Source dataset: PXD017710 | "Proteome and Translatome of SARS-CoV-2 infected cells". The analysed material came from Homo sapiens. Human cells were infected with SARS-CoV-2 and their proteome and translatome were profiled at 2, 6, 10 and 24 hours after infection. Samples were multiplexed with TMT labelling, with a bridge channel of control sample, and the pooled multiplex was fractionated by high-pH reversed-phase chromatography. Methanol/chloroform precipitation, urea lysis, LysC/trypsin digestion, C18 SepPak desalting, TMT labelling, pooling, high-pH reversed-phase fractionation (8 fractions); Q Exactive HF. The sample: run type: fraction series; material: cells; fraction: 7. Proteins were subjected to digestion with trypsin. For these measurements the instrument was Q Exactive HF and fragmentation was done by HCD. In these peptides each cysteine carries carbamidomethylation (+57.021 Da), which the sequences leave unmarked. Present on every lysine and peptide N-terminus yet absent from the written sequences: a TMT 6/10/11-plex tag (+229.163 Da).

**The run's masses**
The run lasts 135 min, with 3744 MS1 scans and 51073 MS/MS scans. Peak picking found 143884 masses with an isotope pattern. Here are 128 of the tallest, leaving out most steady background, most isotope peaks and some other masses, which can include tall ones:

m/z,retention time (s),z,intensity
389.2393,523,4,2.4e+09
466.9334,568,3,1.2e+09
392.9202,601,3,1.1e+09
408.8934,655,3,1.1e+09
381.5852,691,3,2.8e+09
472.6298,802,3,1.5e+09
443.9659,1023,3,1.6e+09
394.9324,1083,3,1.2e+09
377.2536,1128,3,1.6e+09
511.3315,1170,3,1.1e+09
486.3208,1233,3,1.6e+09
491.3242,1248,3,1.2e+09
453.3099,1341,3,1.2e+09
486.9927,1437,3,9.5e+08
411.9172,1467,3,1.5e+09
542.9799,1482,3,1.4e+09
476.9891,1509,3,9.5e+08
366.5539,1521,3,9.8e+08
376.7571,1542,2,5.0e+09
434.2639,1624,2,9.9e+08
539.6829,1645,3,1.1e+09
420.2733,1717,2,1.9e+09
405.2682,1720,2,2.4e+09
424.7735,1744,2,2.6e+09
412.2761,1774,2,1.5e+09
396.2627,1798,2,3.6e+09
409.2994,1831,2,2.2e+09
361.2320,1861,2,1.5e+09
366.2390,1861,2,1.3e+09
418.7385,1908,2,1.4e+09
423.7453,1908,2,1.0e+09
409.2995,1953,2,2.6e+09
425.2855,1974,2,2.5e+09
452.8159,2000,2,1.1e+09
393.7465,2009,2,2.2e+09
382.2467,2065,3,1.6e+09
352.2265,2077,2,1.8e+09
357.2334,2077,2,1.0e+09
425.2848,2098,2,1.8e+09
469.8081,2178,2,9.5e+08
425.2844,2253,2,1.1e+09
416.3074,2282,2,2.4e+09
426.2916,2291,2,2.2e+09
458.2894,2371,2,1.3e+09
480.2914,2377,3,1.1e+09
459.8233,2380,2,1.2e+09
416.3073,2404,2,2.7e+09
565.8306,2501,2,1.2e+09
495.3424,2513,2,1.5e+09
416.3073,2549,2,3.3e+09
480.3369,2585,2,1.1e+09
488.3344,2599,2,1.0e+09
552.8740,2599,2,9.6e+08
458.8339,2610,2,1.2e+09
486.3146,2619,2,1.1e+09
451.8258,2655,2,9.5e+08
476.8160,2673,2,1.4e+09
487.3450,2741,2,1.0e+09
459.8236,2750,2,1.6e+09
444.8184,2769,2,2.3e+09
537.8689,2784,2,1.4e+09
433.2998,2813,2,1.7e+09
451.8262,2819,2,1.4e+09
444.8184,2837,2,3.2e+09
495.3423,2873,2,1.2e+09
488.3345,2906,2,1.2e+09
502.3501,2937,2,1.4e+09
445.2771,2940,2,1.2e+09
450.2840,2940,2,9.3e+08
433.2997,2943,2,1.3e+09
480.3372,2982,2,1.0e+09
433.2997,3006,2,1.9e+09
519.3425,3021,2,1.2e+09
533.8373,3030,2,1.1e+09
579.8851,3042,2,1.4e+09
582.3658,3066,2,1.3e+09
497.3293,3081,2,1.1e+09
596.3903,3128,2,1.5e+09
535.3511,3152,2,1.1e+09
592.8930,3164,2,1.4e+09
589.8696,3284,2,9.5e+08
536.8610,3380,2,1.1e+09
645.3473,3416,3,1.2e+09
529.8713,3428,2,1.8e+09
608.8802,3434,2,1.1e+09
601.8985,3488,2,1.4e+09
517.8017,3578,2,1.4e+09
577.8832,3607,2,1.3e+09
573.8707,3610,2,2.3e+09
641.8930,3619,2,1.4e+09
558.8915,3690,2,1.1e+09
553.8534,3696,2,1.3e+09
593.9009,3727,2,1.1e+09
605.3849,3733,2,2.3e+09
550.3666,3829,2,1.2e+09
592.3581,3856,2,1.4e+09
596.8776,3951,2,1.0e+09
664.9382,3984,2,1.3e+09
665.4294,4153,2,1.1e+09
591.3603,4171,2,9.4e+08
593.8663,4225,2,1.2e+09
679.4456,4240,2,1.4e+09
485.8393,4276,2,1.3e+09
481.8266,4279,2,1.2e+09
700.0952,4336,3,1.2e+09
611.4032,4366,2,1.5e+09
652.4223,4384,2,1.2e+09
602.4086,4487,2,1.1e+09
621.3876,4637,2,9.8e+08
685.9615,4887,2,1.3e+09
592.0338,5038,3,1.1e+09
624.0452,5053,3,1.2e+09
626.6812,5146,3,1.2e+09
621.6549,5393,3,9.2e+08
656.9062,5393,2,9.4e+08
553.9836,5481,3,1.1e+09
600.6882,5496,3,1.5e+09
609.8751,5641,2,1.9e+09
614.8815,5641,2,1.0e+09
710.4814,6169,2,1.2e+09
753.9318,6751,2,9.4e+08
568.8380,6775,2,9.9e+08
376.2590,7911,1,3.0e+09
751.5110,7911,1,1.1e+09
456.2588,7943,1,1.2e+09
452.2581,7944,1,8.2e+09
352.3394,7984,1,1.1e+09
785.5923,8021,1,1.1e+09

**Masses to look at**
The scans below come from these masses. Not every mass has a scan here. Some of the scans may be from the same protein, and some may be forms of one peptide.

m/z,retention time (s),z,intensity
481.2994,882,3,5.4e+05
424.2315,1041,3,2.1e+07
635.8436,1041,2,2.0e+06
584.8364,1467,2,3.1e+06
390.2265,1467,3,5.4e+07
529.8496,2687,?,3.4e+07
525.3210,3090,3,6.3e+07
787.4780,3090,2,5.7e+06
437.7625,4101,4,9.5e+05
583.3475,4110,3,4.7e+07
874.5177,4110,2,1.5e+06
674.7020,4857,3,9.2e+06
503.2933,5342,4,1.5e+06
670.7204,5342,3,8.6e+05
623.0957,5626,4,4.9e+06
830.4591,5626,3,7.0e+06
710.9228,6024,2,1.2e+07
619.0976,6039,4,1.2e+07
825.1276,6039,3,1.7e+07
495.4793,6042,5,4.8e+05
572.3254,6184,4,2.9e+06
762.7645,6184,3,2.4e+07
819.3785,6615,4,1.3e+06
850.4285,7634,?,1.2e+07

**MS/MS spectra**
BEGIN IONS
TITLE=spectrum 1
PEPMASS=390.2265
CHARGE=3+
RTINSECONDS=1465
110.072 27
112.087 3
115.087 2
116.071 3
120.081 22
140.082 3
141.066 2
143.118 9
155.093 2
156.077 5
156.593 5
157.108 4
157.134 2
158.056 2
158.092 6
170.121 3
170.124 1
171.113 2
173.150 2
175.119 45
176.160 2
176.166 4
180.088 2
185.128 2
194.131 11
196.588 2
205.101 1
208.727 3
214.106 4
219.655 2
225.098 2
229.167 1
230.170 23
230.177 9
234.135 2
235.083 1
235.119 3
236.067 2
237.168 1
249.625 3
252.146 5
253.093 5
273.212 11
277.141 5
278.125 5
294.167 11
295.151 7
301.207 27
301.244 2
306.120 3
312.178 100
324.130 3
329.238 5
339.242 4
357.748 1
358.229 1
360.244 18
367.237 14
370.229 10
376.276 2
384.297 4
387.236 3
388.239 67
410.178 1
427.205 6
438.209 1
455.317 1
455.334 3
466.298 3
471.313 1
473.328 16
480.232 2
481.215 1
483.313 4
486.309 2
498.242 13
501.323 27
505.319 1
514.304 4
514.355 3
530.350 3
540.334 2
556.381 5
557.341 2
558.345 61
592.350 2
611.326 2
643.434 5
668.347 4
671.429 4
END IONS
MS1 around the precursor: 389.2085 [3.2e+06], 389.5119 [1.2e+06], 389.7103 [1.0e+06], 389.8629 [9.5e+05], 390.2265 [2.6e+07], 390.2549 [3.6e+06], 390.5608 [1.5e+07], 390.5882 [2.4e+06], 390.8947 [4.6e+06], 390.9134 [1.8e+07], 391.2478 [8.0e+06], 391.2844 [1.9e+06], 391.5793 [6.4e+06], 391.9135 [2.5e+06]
Assignments: imm. H at 110.07; imm. R-NH3 at 112.09; internal LG-CO at 143.12; y2²⁺ at 156.59; y1-H2O at 157.11; internal LA-CO at 157.13; y1-NH3 at 158.09; internal LG at 171.11; y1 at 175.12; internal LA at 185.13; y3-H2O²⁺ at 205.10; y3²⁺ at 214.11; internal DH-CO at 225.10; intact tag at 230.17; y4²⁺ at 249.63; internal DH at 253.09; a1 at 273.21; y2-H2O at 294.17; y2-NH3 at 295.15; b1 at 301.21; y2 at 312.18; internal ADH at 324.13; a2 at 360.24; b2-H2O at 370.23; b2 at 388.24; y3-NH3 at 410.18; y3 at 427.21; a3 at 473.33; y4-H2O at 480.23; y4-NH3 at 481.22; b3-H2O at 483.31; y4 at 498.24; b3 at 501.32; a4 at 530.35; b4-H2O at 540.33; b4 at 558.35; y5 at 611.33; a5 at 643.43; y6 at 668.35; b5 at 671.43
Best hit: ASLGLADHR (prob. 0.99)
From: Nck-associated protein 1 (NCKAP1, Q9Y2A7)

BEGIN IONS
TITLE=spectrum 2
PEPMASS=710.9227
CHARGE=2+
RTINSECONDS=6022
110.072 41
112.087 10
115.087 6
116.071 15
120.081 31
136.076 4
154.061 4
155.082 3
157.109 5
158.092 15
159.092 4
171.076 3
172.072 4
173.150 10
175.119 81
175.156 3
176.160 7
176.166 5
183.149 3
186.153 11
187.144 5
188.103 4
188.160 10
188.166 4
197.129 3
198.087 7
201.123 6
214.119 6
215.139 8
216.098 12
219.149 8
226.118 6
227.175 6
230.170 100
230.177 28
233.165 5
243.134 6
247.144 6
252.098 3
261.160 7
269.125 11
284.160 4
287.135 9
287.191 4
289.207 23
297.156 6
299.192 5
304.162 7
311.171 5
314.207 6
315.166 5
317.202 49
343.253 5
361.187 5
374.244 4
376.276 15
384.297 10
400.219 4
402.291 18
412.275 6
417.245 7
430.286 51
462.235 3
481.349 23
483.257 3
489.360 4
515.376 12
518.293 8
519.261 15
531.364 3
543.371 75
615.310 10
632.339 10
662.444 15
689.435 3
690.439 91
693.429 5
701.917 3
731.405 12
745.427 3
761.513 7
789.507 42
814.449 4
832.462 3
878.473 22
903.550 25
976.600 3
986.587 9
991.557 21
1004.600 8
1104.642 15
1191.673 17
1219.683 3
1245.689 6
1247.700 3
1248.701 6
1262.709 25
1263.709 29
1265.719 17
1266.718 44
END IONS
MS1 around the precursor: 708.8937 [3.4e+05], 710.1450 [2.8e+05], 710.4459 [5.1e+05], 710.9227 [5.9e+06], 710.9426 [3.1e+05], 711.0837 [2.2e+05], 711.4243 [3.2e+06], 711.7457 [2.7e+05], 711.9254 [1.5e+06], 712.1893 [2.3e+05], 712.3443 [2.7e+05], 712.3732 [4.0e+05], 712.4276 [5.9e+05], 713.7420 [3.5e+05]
Assignments: imm. R-NH3 at 112.09; imm. F at 120.08; y1-H2O at 157.11; y1-NH3 at 158.09; y1 at 175.12; internal TL-CO at 187.14; internal NT-CO at 188.10; internal TL-H2O at 197.13; internal NT-H2O at 198.09; internal VN at 214.12; internal TL at 215.14; internal NT at 216.10; internal FV-CO at 219.15; internal LL at 227.18; intact tag at 230.17; internal LF-CO at 233.17; internal LE at 243.13; internal FV at 247.14; internal LF at 261.16; y2-NH3 at 287.14; a1 at 289.21; internal VNT-H2O at 297.16; y2 at 304.16; internal VNT at 315.17; b1 at 317.20; internal FVN at 361.19; internal LLF at 374.24; y3-NH3 at 400.22; a2 at 402.29; b2-H2O at 412.28; y3 at 417.25; b2 at 430.29; internal FVNT at 462.24; a3 at 515.38; y4 at 518.29; b3 at 543.37; y5-NH3 at 615.31; y5 at 632.34; a4 at 662.44; b4 at 690.44; parent-H2O²⁺ at 701.92; y6 at 731.41; a5 at 761.51; b5 at 789.51; y7 at 878.47; b6 at 903.55; a7 at 976.60; b7-H2O at 986.59; y8 at 991.56; b7 at 1004.60; y9 at 1104.64
Best hit: SLLFVNTLER (prob. 0.99)
From: Probable ATP-dependent RNA helicase DDX56 (DDX56, Q9NY93)

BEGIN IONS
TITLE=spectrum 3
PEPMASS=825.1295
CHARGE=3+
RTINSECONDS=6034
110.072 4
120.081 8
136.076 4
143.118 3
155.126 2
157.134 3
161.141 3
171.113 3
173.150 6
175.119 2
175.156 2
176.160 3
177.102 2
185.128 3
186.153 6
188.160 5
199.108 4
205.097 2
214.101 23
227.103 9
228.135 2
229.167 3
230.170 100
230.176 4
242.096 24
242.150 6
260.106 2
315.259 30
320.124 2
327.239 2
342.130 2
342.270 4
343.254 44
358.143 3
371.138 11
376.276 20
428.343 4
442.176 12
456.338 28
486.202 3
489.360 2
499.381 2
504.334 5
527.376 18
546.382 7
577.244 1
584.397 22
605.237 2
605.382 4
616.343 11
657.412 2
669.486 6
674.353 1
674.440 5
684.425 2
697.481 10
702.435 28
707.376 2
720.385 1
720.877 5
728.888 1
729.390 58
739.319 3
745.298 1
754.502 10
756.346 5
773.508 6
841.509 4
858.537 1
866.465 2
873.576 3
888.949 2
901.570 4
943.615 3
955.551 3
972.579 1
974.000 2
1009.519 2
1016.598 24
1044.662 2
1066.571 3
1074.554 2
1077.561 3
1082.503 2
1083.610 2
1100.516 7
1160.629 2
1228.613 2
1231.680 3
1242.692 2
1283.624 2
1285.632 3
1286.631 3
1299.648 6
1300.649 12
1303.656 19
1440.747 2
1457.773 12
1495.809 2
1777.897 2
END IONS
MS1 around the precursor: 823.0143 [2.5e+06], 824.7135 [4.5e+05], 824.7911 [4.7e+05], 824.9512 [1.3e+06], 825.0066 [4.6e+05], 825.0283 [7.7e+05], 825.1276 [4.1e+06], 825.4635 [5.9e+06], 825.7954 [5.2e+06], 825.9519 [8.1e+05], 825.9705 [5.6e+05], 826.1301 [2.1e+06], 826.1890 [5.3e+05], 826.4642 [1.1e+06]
Assignments: imm. F at 120.08; internal GL-CO at 143.12; internal LA-CO at 157.13; internal GL at 171.11; internal GF-CO at 177.10; internal LA at 185.13; internal PT at 199.11; internal GF at 205.10; internal PE at 227.10; internal GLG at 228.14; intact tag at 230.17; internal LAG at 242.15; internal MQ at 260.11; a1 at 315.26; internal GFD at 320.12; internal DPE at 342.13; b1 at 343.25; internal PEM at 358.14; y1 at 376.28; a2 at 428.34; b2 at 456.34; internal PEMQ at 486.20; a3 at 499.38; y2 at 504.33; b3 at 527.38; b4 at 584.40; y3 at 605.38; y8²⁺ at 616.34; a5 at 669.49; y4-H2O at 684.43; b5 at 697.48; y4 at 702.44; y10-H2O²⁺ at 720.39; y10-NH3²⁺ at 720.88; y10²⁺ at 729.39; b6 at 754.50; internal PEMQNR at 756.35; y5-NH3 at 841.51; y5 at 858.54; a7 at 873.58; y13²⁺ at 888.95; b7 at 901.57; y6-NH3 at 955.55; y6 at 972.58; y15²⁺ at 974.00; y16²⁺ at 1009.52; b8 at 1016.60; y7-NH3 at 1083.61; y8 at 1231.68; b10 at 1242.69; y10-NH3 at 1440.75; y10 at 1457.77
Best hit: ILAGLGFDPEMQNRPTQK (prob. 0.99)
From: ATP-binding cassette sub-family F member 1 (ABCF1, Q8NE71)

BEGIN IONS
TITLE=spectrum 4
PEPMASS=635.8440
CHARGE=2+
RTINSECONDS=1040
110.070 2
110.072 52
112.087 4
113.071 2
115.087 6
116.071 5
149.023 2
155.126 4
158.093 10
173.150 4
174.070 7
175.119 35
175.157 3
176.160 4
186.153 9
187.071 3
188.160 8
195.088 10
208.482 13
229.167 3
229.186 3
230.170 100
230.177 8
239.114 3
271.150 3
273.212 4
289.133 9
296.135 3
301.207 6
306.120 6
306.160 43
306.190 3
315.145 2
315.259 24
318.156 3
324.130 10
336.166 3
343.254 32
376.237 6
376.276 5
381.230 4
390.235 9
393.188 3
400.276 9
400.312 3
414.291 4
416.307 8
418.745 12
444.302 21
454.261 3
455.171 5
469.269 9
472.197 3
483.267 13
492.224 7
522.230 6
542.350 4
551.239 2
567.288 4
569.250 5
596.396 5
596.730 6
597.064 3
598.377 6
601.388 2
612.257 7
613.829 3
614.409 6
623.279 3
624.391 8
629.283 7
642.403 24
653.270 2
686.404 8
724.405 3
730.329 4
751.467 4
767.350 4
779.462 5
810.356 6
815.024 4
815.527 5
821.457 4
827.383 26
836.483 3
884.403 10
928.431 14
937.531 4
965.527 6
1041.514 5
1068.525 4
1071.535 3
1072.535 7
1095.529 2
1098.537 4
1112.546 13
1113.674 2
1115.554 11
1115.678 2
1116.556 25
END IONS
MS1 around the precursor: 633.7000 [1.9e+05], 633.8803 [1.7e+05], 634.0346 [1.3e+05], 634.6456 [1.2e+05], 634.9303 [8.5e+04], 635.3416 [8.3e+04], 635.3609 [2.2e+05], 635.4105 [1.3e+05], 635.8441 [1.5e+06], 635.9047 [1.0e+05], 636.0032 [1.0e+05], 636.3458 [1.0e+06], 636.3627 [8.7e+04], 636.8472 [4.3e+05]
Assignments: imm. H at 110.07; imm. R-NH3 at 112.09; y1-NH3 at 158.09; y1 at 175.12; internal GE at 187.07; internal HG at 195.09; intact tag at 230.17; internal TH at 239.11; y2-NH3 at 289.13; internal THG at 296.14; internal HGE-H2O at 306.12; y2 at 306.16; y5²⁺ at 315.15; a1 at 315.26; internal PTH-H2O at 318.16; internal HGE at 324.13; internal PTH at 336.17; b1 at 343.25; b5-H2O²⁺ at 381.23; b5²⁺ at 390.24; internal PTHG at 393.19; a2 at 416.31; b6²⁺ at 418.75; b2 at 444.30; internal HGEM at 455.17; b7²⁺ at 483.27; y4 at 492.22; internal PTHGE at 522.23; y5-NH3 at 612.26; a4 at 614.41; b4-H2O at 624.39; y5 at 629.28; b4 at 642.40; internal PTHGEM at 653.27; y6 at 730.33; a5 at 751.47; b5 at 779.46; y7-NH3 at 810.36; y7 at 827.38; b6 at 836.48; y8 at 928.43; a7 at 937.53; b7 at 965.53
Best hit: LTPTHGEMR (prob. 0.99)
From: ATP-binding cassette sub-family F member 1 (ABCF1, Q8NE71)

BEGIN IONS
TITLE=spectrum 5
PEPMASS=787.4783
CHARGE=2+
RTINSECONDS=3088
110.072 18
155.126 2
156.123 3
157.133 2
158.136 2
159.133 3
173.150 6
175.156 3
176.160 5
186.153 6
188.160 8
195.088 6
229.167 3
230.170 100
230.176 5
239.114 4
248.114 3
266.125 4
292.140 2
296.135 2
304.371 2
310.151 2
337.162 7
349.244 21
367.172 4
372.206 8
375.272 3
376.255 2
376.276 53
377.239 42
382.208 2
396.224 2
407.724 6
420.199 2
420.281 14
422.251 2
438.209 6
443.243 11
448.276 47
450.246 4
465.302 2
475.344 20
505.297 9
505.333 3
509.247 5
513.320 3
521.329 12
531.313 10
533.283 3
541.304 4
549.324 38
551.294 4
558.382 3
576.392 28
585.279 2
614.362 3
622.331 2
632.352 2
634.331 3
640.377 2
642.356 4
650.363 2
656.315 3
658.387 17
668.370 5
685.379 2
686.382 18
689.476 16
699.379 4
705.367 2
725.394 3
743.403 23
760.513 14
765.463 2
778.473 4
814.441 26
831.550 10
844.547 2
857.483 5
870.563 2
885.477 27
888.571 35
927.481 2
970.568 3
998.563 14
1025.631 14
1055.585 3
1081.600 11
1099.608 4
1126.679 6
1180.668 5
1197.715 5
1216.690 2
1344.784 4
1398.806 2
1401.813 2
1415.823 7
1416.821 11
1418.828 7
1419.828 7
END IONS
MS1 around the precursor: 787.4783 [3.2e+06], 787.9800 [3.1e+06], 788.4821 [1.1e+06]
Assignments: imm. H at 110.07; internal HG at 195.09; intact tag at 230.17; internal TH at 239.11; internal HGA at 266.13; internal ATH-H2O at 292.14; internal THG at 296.14; internal ATH at 310.15; internal HGAA at 337.16; a1 at 349.24; internal ATHG at 367.17; b5²⁺ at 372.21; y1 at 376.28; b1 at 377.24; b6²⁺ at 407.72; a2 at 420.28; b7²⁺ at 443.24; b2 at 448.28; y2 at 475.34; y8²⁺ at 513.32; a3 at 521.33; b3-H2O at 531.31; b9-H2O²⁺ at 541.30; b3 at 549.32; y3-H2O at 558.38; y3 at 576.39; a4 at 658.39; b4-H2O at 668.37; b4 at 686.38; y4 at 689.48; b5-H2O at 725.39; b5 at 743.40; y5 at 760.51; parent-H2O²⁺ at 778.47; b6 at 814.44; y6 at 831.55; a7 at 857.48; y7-H2O at 870.56; b7 at 885.48; y7 at 888.57; a8 at 970.57; b8 at 998.56; y8 at 1025.63; b9-H2O at 1081.60; b9 at 1099.61; y9 at 1126.68; b10-H2O at 1180.67; y10 at 1197.72
Best hit: FATHGAALTVK (prob. 0.99)
From: Paraspeckle component 1 (PSPC1, Q8WXF1)

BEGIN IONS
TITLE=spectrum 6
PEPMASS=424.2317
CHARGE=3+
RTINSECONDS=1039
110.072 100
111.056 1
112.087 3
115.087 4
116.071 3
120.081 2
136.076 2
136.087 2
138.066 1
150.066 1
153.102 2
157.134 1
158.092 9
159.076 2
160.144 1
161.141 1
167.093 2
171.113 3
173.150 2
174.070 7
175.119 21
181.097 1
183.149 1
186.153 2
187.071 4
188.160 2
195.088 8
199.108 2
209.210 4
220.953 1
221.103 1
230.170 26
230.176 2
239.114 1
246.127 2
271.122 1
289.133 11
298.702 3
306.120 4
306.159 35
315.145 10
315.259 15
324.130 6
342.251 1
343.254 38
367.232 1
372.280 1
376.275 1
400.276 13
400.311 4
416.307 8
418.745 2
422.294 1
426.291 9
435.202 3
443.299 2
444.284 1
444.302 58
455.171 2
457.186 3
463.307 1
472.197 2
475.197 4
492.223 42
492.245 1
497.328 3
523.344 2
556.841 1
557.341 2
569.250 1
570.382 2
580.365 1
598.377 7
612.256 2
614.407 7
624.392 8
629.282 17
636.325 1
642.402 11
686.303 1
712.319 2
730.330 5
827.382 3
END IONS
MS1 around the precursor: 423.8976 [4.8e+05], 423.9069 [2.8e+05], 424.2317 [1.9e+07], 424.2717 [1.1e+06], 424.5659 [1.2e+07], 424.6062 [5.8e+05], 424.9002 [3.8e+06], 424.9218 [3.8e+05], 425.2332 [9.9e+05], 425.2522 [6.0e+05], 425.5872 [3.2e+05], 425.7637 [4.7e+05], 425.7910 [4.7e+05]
The same neutral mass as scan 4, at another charge and at about the same time. Shared peaks include scan 4's b6²⁺, y1, y2, y4, y5, y5²⁺, y6 and y7.
Assignments: imm. H at 110.07; imm. R-NH3 at 112.09; y1-NH3 at 158.09; internal GE-CO at 159.08; internal HG-CO at 167.09; internal TP-CO at 171.11; y1 at 175.12; internal TP-H2O at 181.10; internal GE at 187.07; internal HG at 195.09; internal TP at 199.11; internal TH-H2O at 221.10; intact tag at 230.17; internal TH at 239.11; y2-NH3 at 289.13; internal HGE-H2O at 306.12; y2 at 306.16; y5²⁺ at 315.15; a1 at 315.26; internal HGE at 324.13; b1 at 343.25; a2 at 416.31; b6²⁺ at 418.75; b2-H2O at 426.29; y3 at 435.20; b2 at 444.30; internal HGEM at 455.17; y4-NH3 at 475.20; y4 at 492.22; b3-H2O at 523.34; y5-NH3 at 612.26; a4 at 614.41; b4-H2O at 624.39; y5 at 629.28; b4 at 642.40; y6-H2O at 712.32; y6 at 730.33; y7 at 827.38
Best hit: LTPTHGEMR (prob. 0.99)
From: ATP-binding cassette sub-family F member 1 (ABCF1, Q8NE71)

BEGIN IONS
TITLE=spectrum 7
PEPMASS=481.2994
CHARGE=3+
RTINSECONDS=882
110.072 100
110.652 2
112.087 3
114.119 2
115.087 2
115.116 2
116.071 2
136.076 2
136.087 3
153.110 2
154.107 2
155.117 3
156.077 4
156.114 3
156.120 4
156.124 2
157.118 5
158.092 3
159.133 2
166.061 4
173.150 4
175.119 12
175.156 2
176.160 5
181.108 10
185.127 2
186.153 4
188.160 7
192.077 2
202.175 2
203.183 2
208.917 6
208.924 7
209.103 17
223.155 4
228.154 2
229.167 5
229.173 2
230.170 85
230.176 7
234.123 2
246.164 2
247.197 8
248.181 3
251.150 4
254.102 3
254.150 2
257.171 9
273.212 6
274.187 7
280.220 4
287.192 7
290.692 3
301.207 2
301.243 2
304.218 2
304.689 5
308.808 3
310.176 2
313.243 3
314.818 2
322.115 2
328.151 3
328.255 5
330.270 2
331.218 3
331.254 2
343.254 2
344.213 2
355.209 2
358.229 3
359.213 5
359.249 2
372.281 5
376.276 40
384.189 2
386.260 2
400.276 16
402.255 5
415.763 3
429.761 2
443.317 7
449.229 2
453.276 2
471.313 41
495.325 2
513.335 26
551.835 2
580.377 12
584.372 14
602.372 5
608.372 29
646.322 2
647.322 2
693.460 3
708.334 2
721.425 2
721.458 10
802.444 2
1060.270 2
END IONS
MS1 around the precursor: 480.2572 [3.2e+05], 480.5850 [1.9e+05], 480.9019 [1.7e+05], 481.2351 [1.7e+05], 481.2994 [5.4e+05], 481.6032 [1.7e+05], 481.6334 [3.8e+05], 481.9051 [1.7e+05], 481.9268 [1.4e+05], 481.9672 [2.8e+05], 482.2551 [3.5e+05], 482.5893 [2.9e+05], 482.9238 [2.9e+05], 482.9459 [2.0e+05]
Assignments: imm. H at 110.07; internal AH-CO at 181.11; internal LA at 185.13; internal AH at 209.10; internal HL-CO at 223.16; intact tag at 230.17; internal HL at 251.15; y2²⁺ at 257.17; b1 at 287.19; b4²⁺ at 304.69; y1-NH3 at 359.25; a2 at 372.28; y1 at 376.28; b2 at 400.28; b6²⁺ at 429.76; a3 at 443.32; b3 at 471.31; y2-H2O at 495.33; y2 at 513.34; a4 at 580.38; y3 at 584.37; b4 at 608.37; a5 at 693.46; y4 at 721.43; b5 at 721.46
Best hit: GLAHLHAHK (prob. 0.99)
From: Misshapen-like kinase 1 (MINK1, Q8N4C8)

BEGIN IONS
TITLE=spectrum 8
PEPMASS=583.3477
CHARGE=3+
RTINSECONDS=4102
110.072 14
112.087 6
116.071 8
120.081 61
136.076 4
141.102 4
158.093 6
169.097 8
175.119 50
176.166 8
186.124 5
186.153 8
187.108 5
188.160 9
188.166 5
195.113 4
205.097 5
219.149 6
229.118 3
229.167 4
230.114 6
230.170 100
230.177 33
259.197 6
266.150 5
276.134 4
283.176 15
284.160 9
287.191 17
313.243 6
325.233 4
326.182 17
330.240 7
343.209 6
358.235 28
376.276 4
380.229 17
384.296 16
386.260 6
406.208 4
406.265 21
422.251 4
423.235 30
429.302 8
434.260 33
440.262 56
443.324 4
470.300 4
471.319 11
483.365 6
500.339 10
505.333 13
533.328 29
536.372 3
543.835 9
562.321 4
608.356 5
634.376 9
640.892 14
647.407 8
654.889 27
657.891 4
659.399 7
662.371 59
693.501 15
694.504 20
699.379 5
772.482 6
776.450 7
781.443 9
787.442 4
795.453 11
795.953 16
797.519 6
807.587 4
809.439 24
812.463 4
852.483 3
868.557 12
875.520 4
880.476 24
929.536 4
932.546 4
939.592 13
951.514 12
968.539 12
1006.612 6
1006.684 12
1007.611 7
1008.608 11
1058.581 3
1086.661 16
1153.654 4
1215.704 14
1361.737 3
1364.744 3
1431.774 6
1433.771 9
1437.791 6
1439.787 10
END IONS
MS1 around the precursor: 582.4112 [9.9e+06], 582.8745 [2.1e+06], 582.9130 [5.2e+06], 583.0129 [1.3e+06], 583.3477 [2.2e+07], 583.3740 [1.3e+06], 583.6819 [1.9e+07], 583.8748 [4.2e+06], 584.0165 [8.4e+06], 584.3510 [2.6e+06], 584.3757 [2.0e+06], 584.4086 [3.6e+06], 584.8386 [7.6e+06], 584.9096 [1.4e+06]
Assignments: imm. R-NH3 at 112.09; imm. F at 120.08; internal PA-CO at 141.10; y1-NH3 at 158.09; internal PA at 169.10; y1 at 175.12; internal PP at 195.11; internal VE at 229.12; intact tag at 230.17; a1 at 259.20; internal PPA at 266.15; b1 at 287.19; y3-NH3 at 326.18; y3 at 343.21; a2 at 406.27; y4-H2O at 422.25; y4-NH3 at 423.24; internal AK at 429.30; b2 at 434.26; y4 at 440.26; y7²⁺ at 470.30; internal AAK at 500.34; a3 at 505.33; b3 at 533.33; y8²⁺ at 543.84; y9²⁺ at 608.36; a4 at 634.38; internal FAAK at 647.41; b8²⁺ at 654.89; y10²⁺ at 657.89; b4 at 662.37; a5 at 781.44; y5 at 797.52; b5 at 809.44; a6 at 852.48; y6 at 868.56; b6 at 880.48; y7 at 939.59; b7 at 951.51; y8 at 1086.66; y9 at 1215.70
Best hit: GFVEFAAKPPAR (prob. 0.99)
From: Paraspeckle component 1 (PSPC1, Q8WXF1)

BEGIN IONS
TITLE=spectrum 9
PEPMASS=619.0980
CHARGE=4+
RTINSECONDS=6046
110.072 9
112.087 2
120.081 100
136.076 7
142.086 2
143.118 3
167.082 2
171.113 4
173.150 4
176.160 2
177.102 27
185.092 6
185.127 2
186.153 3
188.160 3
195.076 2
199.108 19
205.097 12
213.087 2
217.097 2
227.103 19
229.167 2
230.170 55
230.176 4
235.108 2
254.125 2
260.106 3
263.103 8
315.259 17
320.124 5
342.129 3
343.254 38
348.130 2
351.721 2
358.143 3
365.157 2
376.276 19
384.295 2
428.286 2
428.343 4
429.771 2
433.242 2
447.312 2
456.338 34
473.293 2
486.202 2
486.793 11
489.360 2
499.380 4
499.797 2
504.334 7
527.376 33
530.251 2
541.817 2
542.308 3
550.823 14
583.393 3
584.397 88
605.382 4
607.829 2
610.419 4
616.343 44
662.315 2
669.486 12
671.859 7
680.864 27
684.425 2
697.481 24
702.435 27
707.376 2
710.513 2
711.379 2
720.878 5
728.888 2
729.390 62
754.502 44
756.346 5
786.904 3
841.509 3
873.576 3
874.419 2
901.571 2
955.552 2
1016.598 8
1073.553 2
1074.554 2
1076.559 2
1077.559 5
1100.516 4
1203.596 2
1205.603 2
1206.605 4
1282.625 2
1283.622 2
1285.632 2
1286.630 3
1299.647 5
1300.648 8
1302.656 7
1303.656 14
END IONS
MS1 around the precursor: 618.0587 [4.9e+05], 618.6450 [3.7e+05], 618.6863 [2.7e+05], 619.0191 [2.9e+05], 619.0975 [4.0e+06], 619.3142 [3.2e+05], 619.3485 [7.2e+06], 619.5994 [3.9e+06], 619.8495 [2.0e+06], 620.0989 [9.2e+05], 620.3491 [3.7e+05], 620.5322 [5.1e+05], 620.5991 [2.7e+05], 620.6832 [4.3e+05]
Same neutral mass as scan 3, at another charge and at about the same time. Shared peaks include scan 3's b7, b8, y1, y2, y3, y4, y8²⁺ and y10²⁺.
Assignments: imm. R-NH3 at 112.09; imm. F at 120.08; internal GL-CO at 143.12; internal GL at 171.11; internal GF-CO at 177.10; internal DP-CO at 185.09; internal LA at 185.13; internal PT at 199.11; internal GF at 205.10; internal DP at 213.09; internal PE at 227.10; intact tag at 230.17; internal FD-CO at 235.11; internal MQ at 260.11; internal FD at 263.10; a1 at 315.26; internal GFD at 320.12; internal DPE at 342.13; b1 at 343.25; y4²⁺ at 351.72; internal PEM at 358.14; y1 at 376.28; a2 at 428.34; y5²⁺ at 429.77; b2 at 456.34; internal PEMQ at 486.20; y6²⁺ at 486.79; a3 at 499.38; y2 at 504.33; b3 at 527.38; internal MQNR at 530.25; y7-H2O²⁺ at 541.82; y7-NH3²⁺ at 542.31; y7²⁺ at 550.82; b4 at 584.40; y3 at 605.38; y8-NH3²⁺ at 607.83; y8²⁺ at 616.34; a5 at 669.49; y9-H2O²⁺ at 671.86; y9²⁺ at 680.86; y4-H2O at 684.43; b5 at 697.48; y4 at 702.44; y10-NH3²⁺ at 720.88; y10²⁺ at 729.39; b6 at 754.50; internal PEMQNR at 756.35; y11²⁺ at 786.90; y5-NH3 at 841.51; a7 at 873.58; b7 at 901.57; y6-NH3 at 955.55; b8 at 1016.60
Best hit: ILAGLGFDPEMQNRPTQK (prob. 0.99)
From: ATP-binding cassette sub-family F member 1 (ABCF1, Q8NE71)

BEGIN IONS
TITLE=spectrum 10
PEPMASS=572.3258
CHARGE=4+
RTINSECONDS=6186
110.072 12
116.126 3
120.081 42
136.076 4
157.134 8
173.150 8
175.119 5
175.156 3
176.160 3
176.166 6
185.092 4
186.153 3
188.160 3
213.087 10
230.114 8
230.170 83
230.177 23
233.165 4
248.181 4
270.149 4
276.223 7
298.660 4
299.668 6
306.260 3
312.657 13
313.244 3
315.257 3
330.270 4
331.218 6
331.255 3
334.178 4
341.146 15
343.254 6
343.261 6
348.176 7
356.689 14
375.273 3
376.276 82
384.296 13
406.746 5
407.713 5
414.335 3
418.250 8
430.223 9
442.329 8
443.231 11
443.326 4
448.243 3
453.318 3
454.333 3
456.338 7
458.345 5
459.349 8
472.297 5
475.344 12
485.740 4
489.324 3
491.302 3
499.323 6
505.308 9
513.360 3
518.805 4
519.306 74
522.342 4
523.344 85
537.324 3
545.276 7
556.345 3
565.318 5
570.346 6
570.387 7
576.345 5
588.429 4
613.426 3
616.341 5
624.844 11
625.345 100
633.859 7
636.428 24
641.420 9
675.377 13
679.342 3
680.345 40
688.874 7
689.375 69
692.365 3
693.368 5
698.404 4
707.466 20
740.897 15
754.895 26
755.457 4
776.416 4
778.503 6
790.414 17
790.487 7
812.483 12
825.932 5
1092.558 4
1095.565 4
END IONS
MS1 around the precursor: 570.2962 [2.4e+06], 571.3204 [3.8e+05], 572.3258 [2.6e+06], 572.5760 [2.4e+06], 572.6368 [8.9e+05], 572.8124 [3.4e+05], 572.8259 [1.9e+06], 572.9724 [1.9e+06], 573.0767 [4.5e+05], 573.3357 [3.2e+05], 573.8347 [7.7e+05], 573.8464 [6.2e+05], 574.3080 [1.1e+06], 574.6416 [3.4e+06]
Assignments: imm. F at 120.08; internal PD-CO at 185.09; internal PD at 213.09; intact tag at 230.17; b1 at 331.22; internal PDQ at 341.15; y1 at 376.28; b2 at 418.25; b5²⁺ at 519.31; y2 at 523.34; a3 at 537.32; b3 at 565.32; internal DKP at 570.35; b7-H2O²⁺ at 616.34; b7²⁺ at 625.35; y3 at 636.43; b4 at 680.35; b8²⁺ at 689.38; internal KPDQ at 698.40; y4 at 707.47; b9²⁺ at 754.90; y5 at 778.50; b10²⁺ at 790.41; b11²⁺ at 825.93
Best hit: TSFDKPDQMAALFK (prob. 0.99)
From: Nck-associated protein 1 (NCKAP1, Q9Y2A7)

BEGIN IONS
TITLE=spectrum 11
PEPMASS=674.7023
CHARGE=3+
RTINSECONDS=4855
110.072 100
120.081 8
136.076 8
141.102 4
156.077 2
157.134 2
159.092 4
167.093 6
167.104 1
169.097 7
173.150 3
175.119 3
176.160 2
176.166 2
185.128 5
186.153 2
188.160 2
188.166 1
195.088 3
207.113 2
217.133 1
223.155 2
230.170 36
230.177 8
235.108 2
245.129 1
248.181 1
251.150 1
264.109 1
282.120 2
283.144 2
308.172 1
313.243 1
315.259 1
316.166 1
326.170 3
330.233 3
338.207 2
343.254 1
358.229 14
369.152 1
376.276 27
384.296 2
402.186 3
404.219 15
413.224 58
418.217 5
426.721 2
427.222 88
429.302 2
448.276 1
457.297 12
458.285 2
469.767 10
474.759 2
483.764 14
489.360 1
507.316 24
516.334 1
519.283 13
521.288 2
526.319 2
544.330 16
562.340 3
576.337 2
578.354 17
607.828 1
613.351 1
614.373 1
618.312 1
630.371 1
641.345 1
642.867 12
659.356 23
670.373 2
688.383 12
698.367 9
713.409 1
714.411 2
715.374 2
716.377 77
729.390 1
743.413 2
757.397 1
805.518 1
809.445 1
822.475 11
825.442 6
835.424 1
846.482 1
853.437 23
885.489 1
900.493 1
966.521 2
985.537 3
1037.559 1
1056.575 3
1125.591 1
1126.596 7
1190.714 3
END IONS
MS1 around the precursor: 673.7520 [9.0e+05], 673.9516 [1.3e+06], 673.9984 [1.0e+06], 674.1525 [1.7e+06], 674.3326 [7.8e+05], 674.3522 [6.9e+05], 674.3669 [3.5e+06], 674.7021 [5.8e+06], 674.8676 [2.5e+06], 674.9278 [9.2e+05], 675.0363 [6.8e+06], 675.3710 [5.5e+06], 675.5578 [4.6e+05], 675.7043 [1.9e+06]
Assignments: imm. H at 110.07; imm. F at 120.08; imm. Y at 136.08; internal PA-CO at 141.10; internal IA-CO at 157.13; internal GH-CO at 167.09; internal PA at 169.10; internal IA at 185.13; internal GH at 195.09; internal AY-CO at 207.11; internal FP-CO at 217.13; internal HI-CO at 223.16; intact tag at 230.17; internal AY at 235.11; internal FP at 245.13; internal HI at 251.15; internal GHI at 308.17; internal FPA at 316.17; a1 at 330.23; y4²⁺ at 338.21; b1 at 358.23; y1 at 376.28; b6-H2O²⁺ at 418.22; b6²⁺ at 427.22; a2 at 429.30; b2 at 457.30; b7-H2O²⁺ at 474.76; b7²⁺ at 483.76; y2 at 507.32; a3 at 516.33; b8²⁺ at 519.28; b3-H2O at 526.32; b3 at 544.33; y3 at 578.35; b4-H2O at 641.35; b4 at 659.36; a5 at 688.38; b5-H2O at 698.37; b5 at 716.38; y5 at 822.48; a6 at 825.44; b6-H2O at 835.42; b6 at 853.44; b7 at 966.52; y6 at 985.54; b8 at 1037.56; y7 at 1056.58
Best hit: QVSN[Deamidated]GHIAYFPAMK (prob. 0.99)
From: Nck-associated protein 1 (NCKAP1, Q9Y2A7)

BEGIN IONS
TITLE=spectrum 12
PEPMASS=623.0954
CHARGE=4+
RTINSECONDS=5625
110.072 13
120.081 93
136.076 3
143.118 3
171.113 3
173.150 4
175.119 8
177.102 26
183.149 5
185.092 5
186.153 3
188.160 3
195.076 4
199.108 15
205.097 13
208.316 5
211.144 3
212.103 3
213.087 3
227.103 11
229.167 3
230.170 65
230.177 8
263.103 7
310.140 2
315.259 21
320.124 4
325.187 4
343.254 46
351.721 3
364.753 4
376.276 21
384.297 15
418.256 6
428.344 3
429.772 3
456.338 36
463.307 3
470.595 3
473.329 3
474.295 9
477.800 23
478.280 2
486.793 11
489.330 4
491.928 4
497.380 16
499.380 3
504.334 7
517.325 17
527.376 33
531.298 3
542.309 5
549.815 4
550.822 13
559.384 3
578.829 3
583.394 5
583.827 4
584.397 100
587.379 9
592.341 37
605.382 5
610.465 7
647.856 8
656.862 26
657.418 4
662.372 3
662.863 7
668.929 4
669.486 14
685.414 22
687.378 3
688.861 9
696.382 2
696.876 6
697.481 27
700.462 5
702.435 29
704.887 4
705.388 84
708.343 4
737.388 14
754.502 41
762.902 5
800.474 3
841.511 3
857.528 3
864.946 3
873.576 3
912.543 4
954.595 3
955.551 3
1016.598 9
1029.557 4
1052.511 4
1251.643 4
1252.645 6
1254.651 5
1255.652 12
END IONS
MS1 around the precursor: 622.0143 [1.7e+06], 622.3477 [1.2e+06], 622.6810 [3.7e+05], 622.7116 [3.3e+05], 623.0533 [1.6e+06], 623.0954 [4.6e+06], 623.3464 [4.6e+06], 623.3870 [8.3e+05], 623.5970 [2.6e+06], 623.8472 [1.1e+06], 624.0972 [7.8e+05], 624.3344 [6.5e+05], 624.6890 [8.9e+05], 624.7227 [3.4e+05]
Relative to scan 3, this peptide measures about 15.99 Da heavier. The peaks in common include scan 3's b4, b5, b6, b8, y1, y2, y3 and y4. Moved by the same mass, divided by the ion's charge: scan 3's y10²⁺ to 737.39.
Assignments: imm. F at 120.08; internal GL-CO at 143.12; internal GL at 171.11; internal GF-CO at 177.10; internal DP-CO at 185.09; internal PT at 199.11; internal GF at 205.10; internal DP at 213.09; internal PE at 227.10; intact tag at 230.17; internal FD at 263.10; a1 at 315.26; internal GFD at 320.12; b1 at 343.25; y4²⁺ at 351.72; y1 at 376.28; a2 at 428.34; y5²⁺ at 429.77; b2 at 456.34; y6-NH3²⁺ at 478.28; y6²⁺ at 486.79; y10³⁺ at 491.93; a3 at 499.38; y2 at 504.33; b3 at 527.38; y7-NH3²⁺ at 542.31; y7²⁺ at 550.82; b4 at 584.40; y3 at 605.38; y9-CH4SO²⁺ at 656.86; a5 at 669.49; y4-NH3 at 685.41; y9²⁺ at 688.86; b5 at 697.48; y4 at 702.44; y10-CH4SO²⁺ at 705.39; y10²⁺ at 737.39; b6 at 754.50; y5-NH3 at 841.51; y6-NH3 at 955.55; b8 at 1016.60
Best hit: ILAGLGFDPEM[Oxidation]QNRPTQK (prob. 0.99)
From: ATP-binding cassette sub-family F member 1 (ABCF1, Q8NE71)

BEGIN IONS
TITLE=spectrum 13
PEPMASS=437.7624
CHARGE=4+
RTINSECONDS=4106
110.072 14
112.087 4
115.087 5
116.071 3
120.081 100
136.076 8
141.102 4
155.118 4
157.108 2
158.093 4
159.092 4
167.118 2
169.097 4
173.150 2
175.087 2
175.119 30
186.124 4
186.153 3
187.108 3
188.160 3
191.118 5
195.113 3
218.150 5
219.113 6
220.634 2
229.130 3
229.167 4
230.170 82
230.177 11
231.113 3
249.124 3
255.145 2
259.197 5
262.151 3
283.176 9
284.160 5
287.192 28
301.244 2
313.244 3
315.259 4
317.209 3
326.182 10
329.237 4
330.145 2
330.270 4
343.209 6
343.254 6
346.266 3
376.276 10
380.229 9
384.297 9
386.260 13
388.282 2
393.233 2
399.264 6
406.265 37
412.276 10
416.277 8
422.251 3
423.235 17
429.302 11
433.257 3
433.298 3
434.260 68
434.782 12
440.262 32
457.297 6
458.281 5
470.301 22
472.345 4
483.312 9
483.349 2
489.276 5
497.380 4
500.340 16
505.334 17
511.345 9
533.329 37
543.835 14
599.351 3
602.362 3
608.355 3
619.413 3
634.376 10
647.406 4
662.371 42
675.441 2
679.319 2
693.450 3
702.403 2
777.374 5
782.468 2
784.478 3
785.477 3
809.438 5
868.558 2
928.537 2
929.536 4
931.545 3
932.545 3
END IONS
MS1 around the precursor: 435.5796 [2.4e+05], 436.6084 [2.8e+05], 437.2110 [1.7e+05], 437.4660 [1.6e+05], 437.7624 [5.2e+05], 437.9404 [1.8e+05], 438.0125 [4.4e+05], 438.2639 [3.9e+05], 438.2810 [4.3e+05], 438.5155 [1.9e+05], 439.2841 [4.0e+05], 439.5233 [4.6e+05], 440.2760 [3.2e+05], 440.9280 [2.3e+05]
The same neutral mass as scan 8, at another charge and at about the same time. The peaks in common include that scan's b5, y1, y3, y4, y6, y7²⁺, y8²⁺ and y9²⁺.
Assignments: imm. R-NH3 at 112.09; imm. F at 120.08; internal PA-CO at 141.10; y1-H2O at 157.11; y1-NH3 at 158.09; internal PP-CO at 167.12; internal PA at 169.10; y1 at 175.12; internal FA-CO at 191.12; internal PP at 195.11; internal FA at 219.11; y4²⁺ at 220.63; y2-NH3 at 229.13; intact tag at 230.17; a1 at 259.20; b1 at 287.19; y3-NH3 at 326.18; y3 at 343.21; y5²⁺ at 399.26; a2 at 406.27; y4-H2O at 422.25; y4-NH3 at 423.24; internal AK at 429.30; parent-H2O⁴⁺ at 433.26; b2 at 434.26; y6²⁺ at 434.78; y4 at 440.26; y7²⁺ at 470.30; internal AAK at 500.34; a3 at 505.33; b3 at 533.33; y8²⁺ at 543.84; y9-H2O²⁺ at 599.35; y9²⁺ at 608.36; a4 at 634.38; internal FAAK at 647.41; b4 at 662.37; b5 at 809.44; y6 at 868.56
Best hit: GFVEFAAKPPAR (prob. 0.99)
From: Paraspeckle component 1 (PSPC1, Q8WXF1)

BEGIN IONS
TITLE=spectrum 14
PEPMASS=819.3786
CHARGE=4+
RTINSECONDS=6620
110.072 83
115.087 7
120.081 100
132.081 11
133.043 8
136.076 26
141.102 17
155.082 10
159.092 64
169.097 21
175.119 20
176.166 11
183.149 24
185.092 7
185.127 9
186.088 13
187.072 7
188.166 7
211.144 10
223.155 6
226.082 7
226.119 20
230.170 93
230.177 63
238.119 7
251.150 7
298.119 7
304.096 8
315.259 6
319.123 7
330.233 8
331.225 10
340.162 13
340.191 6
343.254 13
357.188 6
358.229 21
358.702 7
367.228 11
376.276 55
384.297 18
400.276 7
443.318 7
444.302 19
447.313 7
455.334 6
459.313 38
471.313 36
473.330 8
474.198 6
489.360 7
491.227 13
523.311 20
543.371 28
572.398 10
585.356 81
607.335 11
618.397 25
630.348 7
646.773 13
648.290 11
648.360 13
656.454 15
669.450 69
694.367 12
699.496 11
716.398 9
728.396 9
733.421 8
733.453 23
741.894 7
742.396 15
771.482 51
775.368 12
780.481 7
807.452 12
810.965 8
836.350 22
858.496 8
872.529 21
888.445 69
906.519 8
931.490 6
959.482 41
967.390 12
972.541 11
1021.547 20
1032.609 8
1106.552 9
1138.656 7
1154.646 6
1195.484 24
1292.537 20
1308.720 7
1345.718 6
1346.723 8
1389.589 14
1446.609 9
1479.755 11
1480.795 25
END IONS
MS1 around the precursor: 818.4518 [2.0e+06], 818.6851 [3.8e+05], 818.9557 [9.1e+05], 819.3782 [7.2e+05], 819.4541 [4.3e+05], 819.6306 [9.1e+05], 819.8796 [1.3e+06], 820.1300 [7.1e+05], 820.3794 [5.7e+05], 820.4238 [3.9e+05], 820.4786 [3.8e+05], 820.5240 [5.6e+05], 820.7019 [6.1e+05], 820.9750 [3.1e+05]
Assignments: imm. F at 120.08; y1 at 175.12; internal PAG at 226.12; intact tag at 230.17; internal MGD at 304.10; a2 at 330.23; internal PAGN at 340.16; b2 at 358.23; a3 at 443.32; b3 at 471.31; b4 at 585.36; y11²⁺ at 646.77; y5 at 648.29; b5 at 716.40; y7 at 836.35; b7 at 888.45; a8 at 931.49; b8 at 959.48; y8 at 967.39; b9 at 1106.55; y10 at 1195.48; y11 at 1292.54; y12 at 1389.59; y13 at 1446.61
Best hit: GAINMGDAFSPAPAGNQGPPPMMGMNMNNR (prob. 0.99)
From: Paraspeckle component 1 (PSPC1, Q8WXF1)

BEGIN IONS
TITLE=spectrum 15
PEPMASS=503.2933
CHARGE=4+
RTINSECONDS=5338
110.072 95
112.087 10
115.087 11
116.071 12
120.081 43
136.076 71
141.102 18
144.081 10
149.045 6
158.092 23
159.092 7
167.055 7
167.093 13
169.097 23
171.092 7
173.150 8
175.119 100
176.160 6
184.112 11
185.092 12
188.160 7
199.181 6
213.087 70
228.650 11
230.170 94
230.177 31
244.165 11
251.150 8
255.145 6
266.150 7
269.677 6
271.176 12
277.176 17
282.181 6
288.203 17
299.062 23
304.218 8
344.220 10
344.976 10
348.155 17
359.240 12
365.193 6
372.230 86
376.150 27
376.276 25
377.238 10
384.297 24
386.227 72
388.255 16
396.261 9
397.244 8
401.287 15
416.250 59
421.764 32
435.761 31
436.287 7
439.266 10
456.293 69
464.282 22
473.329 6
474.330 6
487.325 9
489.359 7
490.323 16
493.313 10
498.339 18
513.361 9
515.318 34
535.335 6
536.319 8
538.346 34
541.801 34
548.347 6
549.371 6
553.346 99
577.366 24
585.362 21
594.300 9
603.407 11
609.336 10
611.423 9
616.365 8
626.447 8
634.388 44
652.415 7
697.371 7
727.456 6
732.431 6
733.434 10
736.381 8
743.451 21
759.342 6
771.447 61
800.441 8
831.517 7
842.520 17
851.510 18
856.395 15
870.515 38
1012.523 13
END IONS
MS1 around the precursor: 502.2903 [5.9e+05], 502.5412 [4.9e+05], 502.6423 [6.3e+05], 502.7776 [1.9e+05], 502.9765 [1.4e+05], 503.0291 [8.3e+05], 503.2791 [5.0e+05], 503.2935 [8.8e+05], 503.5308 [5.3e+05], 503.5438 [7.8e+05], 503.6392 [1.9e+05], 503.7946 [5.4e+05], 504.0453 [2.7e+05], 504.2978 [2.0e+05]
Assignments: imm. H at 110.07; imm. R-NH3 at 112.09; imm. Y at 136.08; internal PA-CO at 141.10; y1-NH3 at 158.09; internal PA at 169.10; y1 at 175.12; internal PD-CO at 185.09; internal PD at 213.09; y4²⁺ at 228.65; intact tag at 230.17; internal HL at 251.15; internal PPA at 266.15; y2-NH3 at 271.18; y5²⁺ at 277.18; internal PAL at 282.18; y2 at 288.20; y3 at 359.24; internal PDY at 376.15; b5²⁺ at 386.23; b6²⁺ at 435.76; a2 at 436.29; y4-NH3 at 439.27; y4 at 456.29; b2 at 464.28; y5-NH3 at 536.32; b8²⁺ at 541.80; a3 at 549.37; y5 at 553.35; b3 at 577.37; b4 at 634.39; y6 at 652.42; a5 at 743.45; b5 at 771.45; a6 at 842.52; b6 at 870.52
Best hit: PHLGHVPDYLVPPALR (prob. 0.99)
From: Probable ATP-dependent RNA helicase DDX56 (DDX56, Q9NY93)

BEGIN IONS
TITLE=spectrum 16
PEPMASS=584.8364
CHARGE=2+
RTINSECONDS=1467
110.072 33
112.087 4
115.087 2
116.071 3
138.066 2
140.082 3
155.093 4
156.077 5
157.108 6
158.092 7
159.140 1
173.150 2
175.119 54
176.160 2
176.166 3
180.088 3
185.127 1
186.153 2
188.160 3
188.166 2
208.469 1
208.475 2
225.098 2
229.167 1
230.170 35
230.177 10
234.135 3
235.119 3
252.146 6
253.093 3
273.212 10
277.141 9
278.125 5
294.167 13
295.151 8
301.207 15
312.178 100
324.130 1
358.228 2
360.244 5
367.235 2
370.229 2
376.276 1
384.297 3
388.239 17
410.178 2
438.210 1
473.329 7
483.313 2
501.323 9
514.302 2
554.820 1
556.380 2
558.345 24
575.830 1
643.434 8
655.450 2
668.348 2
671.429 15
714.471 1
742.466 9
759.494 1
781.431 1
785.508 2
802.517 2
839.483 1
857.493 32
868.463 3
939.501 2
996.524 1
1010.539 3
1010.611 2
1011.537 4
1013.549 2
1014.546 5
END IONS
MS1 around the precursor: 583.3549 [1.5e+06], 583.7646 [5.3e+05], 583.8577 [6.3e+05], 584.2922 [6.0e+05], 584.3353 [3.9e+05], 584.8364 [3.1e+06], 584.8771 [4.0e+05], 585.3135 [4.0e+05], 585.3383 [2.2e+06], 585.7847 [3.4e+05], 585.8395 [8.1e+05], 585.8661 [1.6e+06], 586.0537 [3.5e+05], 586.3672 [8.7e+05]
Same neutral mass as scan 1, at another charge and at about the same time. The peaks in common include that scan's b1, b2, b3, b4, b5, y1, y2 and y6.
Assignments: imm. H at 110.07; imm. R-NH3 at 112.09; y1-H2O at 157.11; y1-NH3 at 158.09; y1 at 175.12; internal LA at 185.13; internal DH-CO at 225.10; intact tag at 230.17; internal DH at 253.09; a1 at 273.21; y2-H2O at 294.17; y2-NH3 at 295.15; b1 at 301.21; y2 at 312.18; internal ADH at 324.13; a2 at 360.24; b2-H2O at 370.23; b2 at 388.24; y3-NH3 at 410.18; a3 at 473.33; b3-H2O at 483.31; b3 at 501.32; b4 at 558.35; parent-H2O²⁺ at 575.83; a5 at 643.43; y6 at 668.35; b5 at 671.43; a6 at 714.47; b6 at 742.47; y7 at 781.43; b7-H2O at 839.48; b7 at 857.49; y8 at 868.46
Best hit: ASLGLADHR (prob. 0.99)
From: Nck-associated protein 1 (NCKAP1, Q9Y2A7)

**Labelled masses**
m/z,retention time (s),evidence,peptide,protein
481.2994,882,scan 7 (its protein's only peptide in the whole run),GLAHLHAHK,MINK1 (rests on one peptide)
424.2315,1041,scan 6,LTPTHGEMR,ABCF1
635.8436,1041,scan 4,LTPTHGEMR,ABCF1
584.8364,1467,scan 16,ASLGLADHR,NCKAP1
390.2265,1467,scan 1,ASLGLADHR,NCKAP1
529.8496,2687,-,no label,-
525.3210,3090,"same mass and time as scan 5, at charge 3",FATHGAALTVK,PSPC1
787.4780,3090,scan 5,FATHGAALTVK,PSPC1
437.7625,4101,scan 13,GFVEFAAKPPAR,PSPC1
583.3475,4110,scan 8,GFVEFAAKPPAR,PSPC1
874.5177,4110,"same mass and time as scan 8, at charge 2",GFVEFAAKPPAR,PSPC1
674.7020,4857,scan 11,QVSN[Deamidated]GHIAYFPAMK,NCKAP1
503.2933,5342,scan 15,PHLGHVPDYLVPPALR,DDX56
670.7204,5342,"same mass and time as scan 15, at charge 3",PHLGHVPDYLVPPALR,DDX56
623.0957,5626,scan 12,ILAGLGFDPEM[Oxidation]QNRPTQK,ABCF1
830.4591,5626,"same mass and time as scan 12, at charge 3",ILAGLGFDPEM[Oxidation]QNRPTQK,ABCF1
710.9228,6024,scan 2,SLLFVNTLER,DDX56
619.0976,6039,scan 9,ILAGLGFDPEMQNRPTQK,ABCF1
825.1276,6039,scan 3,ILAGLGFDPEMQNRPTQK,ABCF1
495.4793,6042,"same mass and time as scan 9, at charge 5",ILAGLGFDPEMQNRPTQK,ABCF1
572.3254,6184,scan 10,TSFDKPDQMAALFK,NCKAP1
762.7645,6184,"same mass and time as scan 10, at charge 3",TSFDKPDQMAALFK,NCKAP1
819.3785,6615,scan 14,GAINMGDAFSPAPAGNQGPPPMMGMNMNNR,PSPC1
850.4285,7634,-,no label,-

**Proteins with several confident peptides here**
- Scans 1, 10, 11 and 16: 3 peptides of Nck-associated protein 1 (NCKAP1, Q9Y2A7). These scans cover residues 502-510, 799-812 and 882-895 of its 1128 residues.
- Scans 2 and 15: 2 peptides of Probable ATP-dependent RNA helicase DDX56 (DDX56, Q9NY93). These scans cover residues 261-270 and 487-502 of its 547 residues.
- Scans 3, 4, 6, 9 and 12: 2 peptides of ATP-binding cassette sub-family F member 1 (ABCF1, Q8NE71). These scans cover residues 434-451 and 675-683 of its 845 residues.
- Scans 5, 8, 13 and 14: 3 peptides of Paraspeckle component 1 (PSPC1, Q8WXF1). These scans cover residues 151-161, 199-210 and 400-429 of its 523 residues.